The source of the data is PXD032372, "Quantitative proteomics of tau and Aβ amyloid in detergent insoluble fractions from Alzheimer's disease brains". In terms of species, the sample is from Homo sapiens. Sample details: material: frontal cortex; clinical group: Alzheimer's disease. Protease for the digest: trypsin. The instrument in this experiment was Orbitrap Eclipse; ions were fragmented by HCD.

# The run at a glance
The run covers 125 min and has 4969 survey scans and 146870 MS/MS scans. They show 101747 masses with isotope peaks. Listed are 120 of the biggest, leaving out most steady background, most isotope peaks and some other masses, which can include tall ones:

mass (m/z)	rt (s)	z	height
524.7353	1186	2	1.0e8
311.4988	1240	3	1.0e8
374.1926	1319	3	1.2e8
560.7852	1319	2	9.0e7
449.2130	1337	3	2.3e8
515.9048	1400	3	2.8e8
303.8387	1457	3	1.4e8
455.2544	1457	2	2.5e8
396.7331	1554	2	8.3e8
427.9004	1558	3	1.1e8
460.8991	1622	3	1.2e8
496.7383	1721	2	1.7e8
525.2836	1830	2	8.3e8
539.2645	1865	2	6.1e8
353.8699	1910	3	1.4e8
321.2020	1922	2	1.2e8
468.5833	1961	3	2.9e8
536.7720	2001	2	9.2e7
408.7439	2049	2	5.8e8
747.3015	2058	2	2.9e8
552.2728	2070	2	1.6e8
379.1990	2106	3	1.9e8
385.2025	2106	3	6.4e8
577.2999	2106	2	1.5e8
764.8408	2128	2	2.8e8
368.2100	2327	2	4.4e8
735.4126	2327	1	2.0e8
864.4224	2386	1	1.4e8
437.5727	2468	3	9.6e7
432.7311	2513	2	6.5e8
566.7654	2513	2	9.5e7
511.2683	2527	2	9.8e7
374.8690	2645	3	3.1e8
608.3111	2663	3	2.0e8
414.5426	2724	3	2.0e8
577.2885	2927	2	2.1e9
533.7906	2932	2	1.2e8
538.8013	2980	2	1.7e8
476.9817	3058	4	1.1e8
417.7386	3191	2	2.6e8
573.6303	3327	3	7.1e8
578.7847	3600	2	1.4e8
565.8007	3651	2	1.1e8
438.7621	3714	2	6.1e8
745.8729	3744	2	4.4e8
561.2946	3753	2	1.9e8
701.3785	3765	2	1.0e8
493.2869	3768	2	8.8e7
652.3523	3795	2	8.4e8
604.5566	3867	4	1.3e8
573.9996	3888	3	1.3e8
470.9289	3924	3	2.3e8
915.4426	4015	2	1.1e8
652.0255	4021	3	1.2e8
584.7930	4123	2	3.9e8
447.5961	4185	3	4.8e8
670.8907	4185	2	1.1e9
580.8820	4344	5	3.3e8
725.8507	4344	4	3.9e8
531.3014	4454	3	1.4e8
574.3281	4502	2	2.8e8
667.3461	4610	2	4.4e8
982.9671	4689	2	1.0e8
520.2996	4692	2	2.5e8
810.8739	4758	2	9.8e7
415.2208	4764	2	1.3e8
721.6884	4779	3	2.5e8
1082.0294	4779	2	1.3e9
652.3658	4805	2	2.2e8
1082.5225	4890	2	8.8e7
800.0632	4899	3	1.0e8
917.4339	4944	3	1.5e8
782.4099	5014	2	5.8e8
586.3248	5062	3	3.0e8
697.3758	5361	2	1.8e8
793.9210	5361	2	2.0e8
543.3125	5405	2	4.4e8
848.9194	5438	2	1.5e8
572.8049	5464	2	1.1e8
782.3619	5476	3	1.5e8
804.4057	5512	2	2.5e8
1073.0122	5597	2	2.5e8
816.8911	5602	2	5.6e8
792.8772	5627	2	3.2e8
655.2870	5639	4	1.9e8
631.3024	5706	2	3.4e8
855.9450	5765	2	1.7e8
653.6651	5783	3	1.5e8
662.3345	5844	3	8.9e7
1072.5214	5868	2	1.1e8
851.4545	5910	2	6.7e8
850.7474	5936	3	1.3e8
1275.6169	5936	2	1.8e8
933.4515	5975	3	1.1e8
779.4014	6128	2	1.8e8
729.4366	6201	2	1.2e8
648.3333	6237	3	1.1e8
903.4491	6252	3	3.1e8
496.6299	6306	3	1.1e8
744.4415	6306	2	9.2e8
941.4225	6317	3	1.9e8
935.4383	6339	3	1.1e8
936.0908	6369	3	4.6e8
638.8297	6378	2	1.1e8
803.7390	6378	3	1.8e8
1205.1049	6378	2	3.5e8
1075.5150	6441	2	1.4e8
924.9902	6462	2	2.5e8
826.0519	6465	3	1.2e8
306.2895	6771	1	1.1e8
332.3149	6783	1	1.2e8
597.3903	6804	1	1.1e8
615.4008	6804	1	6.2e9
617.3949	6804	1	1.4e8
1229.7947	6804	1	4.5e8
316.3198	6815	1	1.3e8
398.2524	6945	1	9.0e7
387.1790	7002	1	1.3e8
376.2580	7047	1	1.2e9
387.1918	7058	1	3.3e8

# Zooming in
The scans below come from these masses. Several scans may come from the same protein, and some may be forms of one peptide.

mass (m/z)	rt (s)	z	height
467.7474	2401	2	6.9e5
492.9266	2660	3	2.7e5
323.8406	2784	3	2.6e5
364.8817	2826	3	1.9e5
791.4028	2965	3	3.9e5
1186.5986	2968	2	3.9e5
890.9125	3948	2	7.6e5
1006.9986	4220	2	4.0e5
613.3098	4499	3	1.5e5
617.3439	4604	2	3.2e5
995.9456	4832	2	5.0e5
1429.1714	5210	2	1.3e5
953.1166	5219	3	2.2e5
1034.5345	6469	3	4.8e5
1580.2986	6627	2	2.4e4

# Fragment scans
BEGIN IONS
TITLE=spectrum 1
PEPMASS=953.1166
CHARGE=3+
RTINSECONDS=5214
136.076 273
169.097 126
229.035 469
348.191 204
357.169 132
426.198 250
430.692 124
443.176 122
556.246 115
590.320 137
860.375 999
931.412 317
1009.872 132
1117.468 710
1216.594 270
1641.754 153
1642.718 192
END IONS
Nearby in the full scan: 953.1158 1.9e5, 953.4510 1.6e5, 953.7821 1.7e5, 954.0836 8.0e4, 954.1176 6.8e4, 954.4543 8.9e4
Ranking:
- ALYLEPTEDLAPAQEVGEAPSQEDER, 60%
Source protein: Myotubularin-related protein 5 (SBF1, O95248), if the peptide is right
Fragment ions: 136.076 = Imm-Y, 169.097 = internal AP, 348.191 = b3, 426.198 = internal PAQE, 430.692 = y7 2+, 443.176 = internal PTED, 590.320 = b5, 860.375 = y7, 931.412 = y8, 1117.468 = y10, 1216.594 = b11, 1641.754 = y15

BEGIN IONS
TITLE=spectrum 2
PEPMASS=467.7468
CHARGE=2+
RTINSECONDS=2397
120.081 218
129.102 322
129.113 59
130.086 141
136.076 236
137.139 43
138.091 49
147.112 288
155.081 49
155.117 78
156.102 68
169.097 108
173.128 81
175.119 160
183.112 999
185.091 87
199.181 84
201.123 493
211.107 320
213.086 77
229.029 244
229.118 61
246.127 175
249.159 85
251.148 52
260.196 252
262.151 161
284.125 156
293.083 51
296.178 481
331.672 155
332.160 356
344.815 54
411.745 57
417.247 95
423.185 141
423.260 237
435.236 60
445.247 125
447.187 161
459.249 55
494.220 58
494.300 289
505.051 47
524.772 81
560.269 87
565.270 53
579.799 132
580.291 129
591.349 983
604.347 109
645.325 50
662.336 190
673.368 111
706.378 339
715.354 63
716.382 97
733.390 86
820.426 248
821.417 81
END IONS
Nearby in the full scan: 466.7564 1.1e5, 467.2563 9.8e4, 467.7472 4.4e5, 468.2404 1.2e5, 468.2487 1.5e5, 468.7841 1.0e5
Ranking:
- EVDPAYIK, 99%
Source protein: Ephrin type-B receptor 6 (EPHB6, O15197)
Fragment ions: 129.102 = y1-H2O, 130.086 = y1-NH3, 136.076 = Imm-Y, 147.112 = y1, 169.097 = internal PA, 185.091 = internal DP-CO, 201.123 = a2, 211.107 = b2-H2O, 213.086 = internal DP, 229.118 = b2, 260.196 = y2, 284.125 = internal DPA, 296.178 = y5 2+, 332.160 = internal PAY, 423.185 = b4-H2O, 423.260 = y3, 445.247 = internal PAYI, 447.187 = internal DPAY, 494.220 = b5-H2O, 494.300 = y4, 591.349 = y5, 706.378 = y6

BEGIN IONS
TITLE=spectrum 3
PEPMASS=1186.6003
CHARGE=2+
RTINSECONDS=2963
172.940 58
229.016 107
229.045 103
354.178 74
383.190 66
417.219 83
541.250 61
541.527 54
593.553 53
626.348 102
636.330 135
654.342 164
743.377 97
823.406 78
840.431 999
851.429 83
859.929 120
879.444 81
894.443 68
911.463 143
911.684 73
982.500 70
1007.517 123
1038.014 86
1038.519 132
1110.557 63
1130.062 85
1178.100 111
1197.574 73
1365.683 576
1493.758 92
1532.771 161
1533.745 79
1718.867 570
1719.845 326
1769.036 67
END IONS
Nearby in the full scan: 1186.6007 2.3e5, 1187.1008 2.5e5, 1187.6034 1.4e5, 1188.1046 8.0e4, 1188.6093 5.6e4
Ranking:
- LPSPTSAPQQPASQAAPPTQGQGR, 99%
Source protein: Synapsin-1 (SYN1, P17600)
Fragment ions: 354.178 = internal PQQ, 383.190 = internal PSPT, 417.219 = y4, 626.348 = a7, 636.330 = b7-H2O, 654.342 = b7, 743.377 = y7, 823.406 = y8-NH3, 840.431 = y8, 851.429 = y17-NH3 2+, 859.929 = y17 2+, 879.444 = b9, 894.443 = y9-NH3, 911.463 = y9, 982.500 = y10, 1007.517 = b10, 1038.014 = y21 2+, 1038.519 = y21 2+ isotope, 1110.557 = y11, 1130.062 = y23 2+, 1178.100 = parent-NH3 2+, 1197.574 = y12, 1365.683 = y14, 1493.758 = y15, 1532.771 = b16, 1718.867 = y17

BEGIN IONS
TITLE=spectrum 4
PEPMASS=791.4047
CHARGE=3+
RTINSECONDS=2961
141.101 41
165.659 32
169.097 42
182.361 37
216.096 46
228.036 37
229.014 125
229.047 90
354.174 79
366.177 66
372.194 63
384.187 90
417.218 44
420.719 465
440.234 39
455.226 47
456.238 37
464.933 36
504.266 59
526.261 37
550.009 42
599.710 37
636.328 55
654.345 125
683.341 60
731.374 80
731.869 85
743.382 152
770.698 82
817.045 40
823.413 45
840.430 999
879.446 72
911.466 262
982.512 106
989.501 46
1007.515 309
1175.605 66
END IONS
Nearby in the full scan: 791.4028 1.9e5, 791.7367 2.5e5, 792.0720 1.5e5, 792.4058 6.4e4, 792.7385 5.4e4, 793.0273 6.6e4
Same neutral mass as scan 3, in a different charge state and at about the same time. Shared peaks include that scan's b7, b9, b10, y4, y7, y8, y9 and y10.
Ranking:
- LPSPTSAPQQPASQAAPPTQGQGR, 90%
Source protein: Synapsin-1 (SYN1, P17600)
Fragment ions: 141.101 = internal AP-CO, 169.097 = internal AP, 216.096 = internal SQ, 354.174 = internal PQQ, 372.194 = y7 2+, 384.187 = internal SAPQ, 417.218 = y4, 420.719 = y8 2+, 455.226 = internal PASQA, 456.238 = y9 2+, 526.261 = internal PASQAA, 636.328 = b7-H2O, 654.345 = b7, 683.341 = y14 2+, 743.382 = y7, 823.413 = y8-NH3, 840.430 = y8, 879.446 = b9, 911.466 = y9, 982.512 = y10, 989.501 = y20 2+, 1007.515 = b10, 1175.605 = b12

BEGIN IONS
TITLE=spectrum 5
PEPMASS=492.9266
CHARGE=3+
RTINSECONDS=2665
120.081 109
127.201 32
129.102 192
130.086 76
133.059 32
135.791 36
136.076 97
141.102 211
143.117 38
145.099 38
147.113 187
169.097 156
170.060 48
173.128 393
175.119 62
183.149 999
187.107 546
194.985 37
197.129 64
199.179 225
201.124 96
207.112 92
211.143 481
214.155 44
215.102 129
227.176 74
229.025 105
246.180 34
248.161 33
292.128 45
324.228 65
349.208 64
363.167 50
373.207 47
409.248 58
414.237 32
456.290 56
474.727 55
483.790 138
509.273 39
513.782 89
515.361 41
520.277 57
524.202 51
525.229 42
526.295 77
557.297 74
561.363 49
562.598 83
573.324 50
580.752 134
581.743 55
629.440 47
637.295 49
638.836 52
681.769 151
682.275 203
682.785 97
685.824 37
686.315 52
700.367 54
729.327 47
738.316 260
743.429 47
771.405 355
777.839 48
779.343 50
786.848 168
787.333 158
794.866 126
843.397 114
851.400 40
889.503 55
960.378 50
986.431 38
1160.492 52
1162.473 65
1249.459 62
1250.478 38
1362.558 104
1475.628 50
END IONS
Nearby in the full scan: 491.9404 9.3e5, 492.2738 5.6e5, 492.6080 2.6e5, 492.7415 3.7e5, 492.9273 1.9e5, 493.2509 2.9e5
Ranking:
- SLYSHNDVVLTTK, 90%
Source protein: DDB1- and CUL4-associated factor 10 (DCAF10, Q5QP82)
Fragment ions: 129.102 = y1-H2O, 130.086 = y1-NH3, 136.076 = Imm-Y, 147.113 = y1, 173.128 = a2, 201.124 = b2, 248.161 = y2, 349.208 = y3, 513.782 = y9 2+, 557.297 = y10 2+, 561.363 = y5, 638.836 = y11 2+, 889.503 = y8

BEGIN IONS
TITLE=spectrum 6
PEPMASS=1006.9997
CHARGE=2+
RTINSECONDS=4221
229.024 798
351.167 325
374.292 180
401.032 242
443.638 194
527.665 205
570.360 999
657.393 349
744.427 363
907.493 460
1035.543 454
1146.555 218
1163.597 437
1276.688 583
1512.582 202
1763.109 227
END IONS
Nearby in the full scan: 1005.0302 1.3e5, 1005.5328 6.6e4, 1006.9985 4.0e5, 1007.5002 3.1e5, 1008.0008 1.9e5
Ranking:
- GTGYTEQLQQYSSPGLGVK, 90%
Source protein: Ephrin type-B receptor 6 (EPHB6, O15197)
Fragment ions: 570.360 = y6, 657.393 = y7, 744.427 = y8, 907.493 = y9, 1035.543 = y10, 1163.597 = y11, 1276.688 = y12

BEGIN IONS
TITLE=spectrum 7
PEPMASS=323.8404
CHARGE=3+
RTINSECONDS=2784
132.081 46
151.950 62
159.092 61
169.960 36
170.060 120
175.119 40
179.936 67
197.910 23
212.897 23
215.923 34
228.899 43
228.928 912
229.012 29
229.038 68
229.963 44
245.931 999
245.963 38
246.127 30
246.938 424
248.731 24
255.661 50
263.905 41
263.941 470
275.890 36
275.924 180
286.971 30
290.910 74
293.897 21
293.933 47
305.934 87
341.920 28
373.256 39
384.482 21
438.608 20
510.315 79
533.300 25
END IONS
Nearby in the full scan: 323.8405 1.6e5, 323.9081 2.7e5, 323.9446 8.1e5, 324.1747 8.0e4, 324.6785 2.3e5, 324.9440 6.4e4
Ranking:
- WC[Carbamidomethyl]LHVVR, 90%
Source protein: Myotubularin-related protein 5 (SBF1, O95248)
Fragment ions: 159.092 = Imm-W, 175.119 = y1, 255.661 = y4 2+, 373.256 = y3, 510.315 = y4

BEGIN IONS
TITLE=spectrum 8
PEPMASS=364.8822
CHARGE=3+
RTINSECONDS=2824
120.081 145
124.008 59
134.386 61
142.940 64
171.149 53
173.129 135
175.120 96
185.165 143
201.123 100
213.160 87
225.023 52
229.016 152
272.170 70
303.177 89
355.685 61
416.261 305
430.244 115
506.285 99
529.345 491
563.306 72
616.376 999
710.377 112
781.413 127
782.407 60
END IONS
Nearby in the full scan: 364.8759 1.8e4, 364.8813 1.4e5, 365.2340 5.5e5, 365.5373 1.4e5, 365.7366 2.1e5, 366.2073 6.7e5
Ranking:
- VLVAFGPHPR, 99%
Source protein: Myotubularin-related protein 5 (SBF1, O95248)
Fragment ions: 120.081 = Imm-F, 175.120 = y1, 185.165 = a2, 213.160 = b2, 272.170 = y2, 355.685 = y6 2+, 506.285 = y4, 563.306 = y5, 710.377 = y6, 781.413 = y7

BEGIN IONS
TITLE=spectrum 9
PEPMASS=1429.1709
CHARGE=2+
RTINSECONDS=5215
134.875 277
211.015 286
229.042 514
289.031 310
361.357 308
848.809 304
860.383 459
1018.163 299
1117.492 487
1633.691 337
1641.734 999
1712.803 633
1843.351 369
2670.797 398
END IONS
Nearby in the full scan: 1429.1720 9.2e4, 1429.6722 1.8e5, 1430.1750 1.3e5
Ranking:
- ALYLEPTEDLAPAQEVGEAPSQEDER, 60%
Source protein: Myotubularin-related protein 5 (SBF1, O95248), if the peptide is right
Fragment ions: 860.383 = y7, 1117.492 = y10, 1641.734 = y15, 1712.803 = y16

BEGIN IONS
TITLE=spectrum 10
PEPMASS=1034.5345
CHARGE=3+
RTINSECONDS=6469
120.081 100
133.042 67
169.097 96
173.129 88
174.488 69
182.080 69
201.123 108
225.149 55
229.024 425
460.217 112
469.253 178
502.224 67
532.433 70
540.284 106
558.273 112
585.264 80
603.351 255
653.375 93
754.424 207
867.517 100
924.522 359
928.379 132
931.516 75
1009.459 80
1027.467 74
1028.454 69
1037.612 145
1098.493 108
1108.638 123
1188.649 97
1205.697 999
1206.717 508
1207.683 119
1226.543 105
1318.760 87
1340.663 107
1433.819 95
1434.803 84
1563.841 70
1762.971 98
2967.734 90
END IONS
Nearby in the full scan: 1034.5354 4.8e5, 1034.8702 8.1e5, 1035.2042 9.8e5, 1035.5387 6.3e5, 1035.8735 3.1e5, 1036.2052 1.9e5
Ranking:
- FGLC[Carbamidomethyl]TFSDVAQLSLEDLPALGITLAGHQK, 99%
Source protein: Ephrin type-B receptor 6 (EPHB6, O15197)
Fragment ions: 120.081 = Imm-F, 133.042 = Imm-C(cam), 169.097 = internal PA, 173.129 = internal LS-CO, 201.123 = internal LS, 469.253 = y4, 540.284 = y5, 603.351 = y12 2+, 653.375 = y6, 754.424 = y7, 867.517 = y8, 924.522 = y9, 928.379 = b8, 1009.459 = b9-H2O, 1027.467 = b9, 1037.612 = y10, 1098.493 = b10, 1108.638 = y11, 1188.649 = y23 2+, 1205.697 = y12, 1226.543 = b11, 1318.760 = y13, 1433.819 = y14, 1762.971 = y17

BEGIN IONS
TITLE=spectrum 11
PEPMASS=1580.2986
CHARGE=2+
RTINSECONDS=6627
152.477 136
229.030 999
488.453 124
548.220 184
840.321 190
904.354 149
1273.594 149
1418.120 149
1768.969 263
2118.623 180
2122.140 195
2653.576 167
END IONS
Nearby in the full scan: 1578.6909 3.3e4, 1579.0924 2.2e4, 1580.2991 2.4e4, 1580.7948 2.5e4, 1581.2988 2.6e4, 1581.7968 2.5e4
Ranking:
- [Gln->pyro-Glu]-QLYC[Carbamidomethyl]YEVVPQQPALSPVTQC[Carbamidomethyl]VLESVLR, 60%
Source protein: Coronin-7 (CORO7, P57737), if the peptide is right
Fragment ions: 548.220 = b4, 840.321 = b6, 1768.969 = y16, 2122.140 = y19

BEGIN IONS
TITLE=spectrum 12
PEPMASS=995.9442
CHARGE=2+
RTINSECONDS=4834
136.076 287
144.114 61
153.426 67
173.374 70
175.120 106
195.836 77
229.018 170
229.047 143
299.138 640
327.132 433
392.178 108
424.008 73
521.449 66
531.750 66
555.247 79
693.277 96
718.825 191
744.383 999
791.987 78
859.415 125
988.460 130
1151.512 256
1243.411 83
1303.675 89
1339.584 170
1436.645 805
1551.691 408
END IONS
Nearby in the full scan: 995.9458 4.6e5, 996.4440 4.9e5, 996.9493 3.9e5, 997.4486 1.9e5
Ranking:
- YYIDPSTYEDPC[Carbamidomethyl]QAIR, 99%
Source protein: Ephrin type-B receptor 6 (EPHB6, O15197)
Fragment ions: 136.076 = Imm-Y, 175.120 = y1, 299.138 = a2, 327.132 = b2, 555.247 = b4, 693.277 = internal PSTYED, 718.825 = y12 2+, 744.383 = y6, 859.415 = y7, 988.460 = y8, 1151.512 = y9, 1339.584 = y11, 1436.645 = y12, 1551.691 = y13

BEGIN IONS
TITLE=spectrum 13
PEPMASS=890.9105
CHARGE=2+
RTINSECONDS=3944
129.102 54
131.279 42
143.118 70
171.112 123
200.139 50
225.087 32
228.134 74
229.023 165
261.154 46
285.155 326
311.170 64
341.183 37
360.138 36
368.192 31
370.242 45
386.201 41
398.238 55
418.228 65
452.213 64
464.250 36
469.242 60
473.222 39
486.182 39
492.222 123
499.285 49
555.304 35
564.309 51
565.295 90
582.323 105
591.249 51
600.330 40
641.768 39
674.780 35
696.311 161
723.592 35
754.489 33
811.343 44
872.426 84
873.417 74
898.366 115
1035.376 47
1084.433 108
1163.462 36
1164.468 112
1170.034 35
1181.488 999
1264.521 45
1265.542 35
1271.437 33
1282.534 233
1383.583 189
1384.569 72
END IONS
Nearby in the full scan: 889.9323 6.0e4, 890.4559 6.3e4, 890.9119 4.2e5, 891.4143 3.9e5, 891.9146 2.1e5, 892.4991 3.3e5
Ranking:
- GLNLTTPGESDGFC[Carbamidomethyl]ANK, 99%
Source protein: Coronin-7 (CORO7, P57737)
Fragment ions: 129.102 = y1-H2O, 143.118 = a2, 171.112 = b2, 200.139 = internal LN-CO, 228.134 = internal LN, 261.154 = y2, 285.155 = b3, 370.242 = a4, 398.238 = b4, 486.182 = internal PGESD, 492.222 = y4, 499.285 = b5, 582.323 = b6-H2O, 591.249 = y11 2+, 600.330 = b6, 641.768 = y12 2+, 696.311 = y6, 811.343 = y7, 898.366 = y8, 1084.433 = y10, 1163.462 = y11-H2O, 1164.468 = y11-NH3, 1181.488 = y11, 1264.521 = y12-H2O, 1282.534 = y12, 1383.583 = y13

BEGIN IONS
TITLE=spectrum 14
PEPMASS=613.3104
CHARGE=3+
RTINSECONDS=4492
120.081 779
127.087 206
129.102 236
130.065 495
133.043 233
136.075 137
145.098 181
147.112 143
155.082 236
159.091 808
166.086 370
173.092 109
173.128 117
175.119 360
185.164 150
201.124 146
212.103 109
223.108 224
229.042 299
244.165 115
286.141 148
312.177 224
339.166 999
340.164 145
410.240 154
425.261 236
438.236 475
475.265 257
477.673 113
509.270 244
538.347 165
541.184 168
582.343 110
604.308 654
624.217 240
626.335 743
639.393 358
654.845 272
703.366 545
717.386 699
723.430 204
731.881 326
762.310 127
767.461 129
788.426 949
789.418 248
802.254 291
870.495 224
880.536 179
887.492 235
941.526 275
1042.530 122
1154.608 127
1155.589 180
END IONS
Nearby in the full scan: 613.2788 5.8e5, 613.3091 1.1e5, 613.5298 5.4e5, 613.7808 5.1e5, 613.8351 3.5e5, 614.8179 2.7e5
Ranking: no reliable match
Some peaks fit a peptide that may have been co-isolated: HGC[Carbamidomethyl]DATC[Carbamidomethyl]WGPGPGGC[Carbamidomethyl]LQTLLHR, 4+, precursor 613.28. Ions: 175.119 = y1, 312.177 = y2, 425.261 = y3, 538.347 = y4, 541.184 = b5, 639.393 = y5, 880.536 = y7, 1154.608 = y10

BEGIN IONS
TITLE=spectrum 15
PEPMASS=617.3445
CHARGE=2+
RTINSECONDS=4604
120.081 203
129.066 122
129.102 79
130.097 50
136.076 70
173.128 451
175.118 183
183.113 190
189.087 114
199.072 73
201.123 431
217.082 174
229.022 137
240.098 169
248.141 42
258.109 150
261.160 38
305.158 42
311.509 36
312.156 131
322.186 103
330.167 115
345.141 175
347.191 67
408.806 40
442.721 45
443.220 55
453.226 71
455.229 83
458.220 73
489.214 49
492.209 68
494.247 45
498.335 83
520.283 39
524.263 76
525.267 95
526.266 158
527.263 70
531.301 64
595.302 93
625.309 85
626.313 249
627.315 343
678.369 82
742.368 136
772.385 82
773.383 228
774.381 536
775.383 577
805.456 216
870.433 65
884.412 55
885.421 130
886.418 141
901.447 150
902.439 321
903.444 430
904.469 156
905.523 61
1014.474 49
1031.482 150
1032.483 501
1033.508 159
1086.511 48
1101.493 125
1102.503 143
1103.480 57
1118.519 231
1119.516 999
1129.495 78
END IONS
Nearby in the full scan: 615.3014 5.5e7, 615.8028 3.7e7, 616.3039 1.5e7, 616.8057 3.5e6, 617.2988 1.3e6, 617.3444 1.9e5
Ranking:
- SLEVGSYPILR, 65%
Source protein: DDB1- and CUL4-associated factor 10 (DCAF10, Q5QP82), if the peptide is right
Fragment ions: 136.076 = Imm-Y, 173.128 = a2, 175.118 = y1, 183.113 = b2-H2O, 201.123 = b2, 312.156 = b3-H2O, 330.167 = b3, 498.335 = y4, 805.456 = y7

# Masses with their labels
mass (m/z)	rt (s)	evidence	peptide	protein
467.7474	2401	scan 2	EVDPAYIK	EPHB6
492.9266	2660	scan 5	SLYSHNDVVLTTK	DCAF10
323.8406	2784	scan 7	WC[Carbamidomethyl]LHVVR	SBF1
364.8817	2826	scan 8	VLVAFGPHPR	SBF1
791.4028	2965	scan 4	LPSPTSAPQQPASQAAPPTQGQGR	SYN1
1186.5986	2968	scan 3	LPSPTSAPQQPASQAAPPTQGQGR	SYN1
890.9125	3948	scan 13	GLNLTTPGESDGFC[Carbamidomethyl]ANK	CORO7
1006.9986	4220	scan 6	GTGYTEQLQQYSSPGLGVK	EPHB6
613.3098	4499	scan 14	unknown	-
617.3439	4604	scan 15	SLEVGSYPILR (uncertain)	DCAF10, if the peptide is right
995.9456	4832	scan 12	YYIDPSTYEDPC[Carbamidomethyl]QAIR	EPHB6
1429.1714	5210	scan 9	ALYLEPTEDLAPAQEVGEAPSQEDER (uncertain)	SBF1, if the peptide is right
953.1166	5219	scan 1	ALYLEPTEDLAPAQEVGEAPSQEDER (uncertain)	SBF1, if the peptide is right
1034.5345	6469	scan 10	FGLC[Carbamidomethyl]TFSDVAQLSLEDLPALGITLAGHQK	EPHB6
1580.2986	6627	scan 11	[Gln->pyro-Glu]-QLYC[Carbamidomethyl]YEVVPQQPALSPVTQC[Carbamidomethyl]VLESVLR (uncertain)	CORO7, if the peptide is right

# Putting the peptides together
- Scans 2, 6, 10 and 12: 4 peptides of Ephrin type-B receptor 6 (EPHB6, O15197). These scans cover residues 625-659, 664-671 and 972-1000 of its 1021 residues.
- Scans 7 and 8: 2 peptides of Myotubularin-related protein 5 (SBF1, O95248). These scans cover residues 9-18 and 385-391 of its 1868 residues. Scans 1 and 9 may belong here too.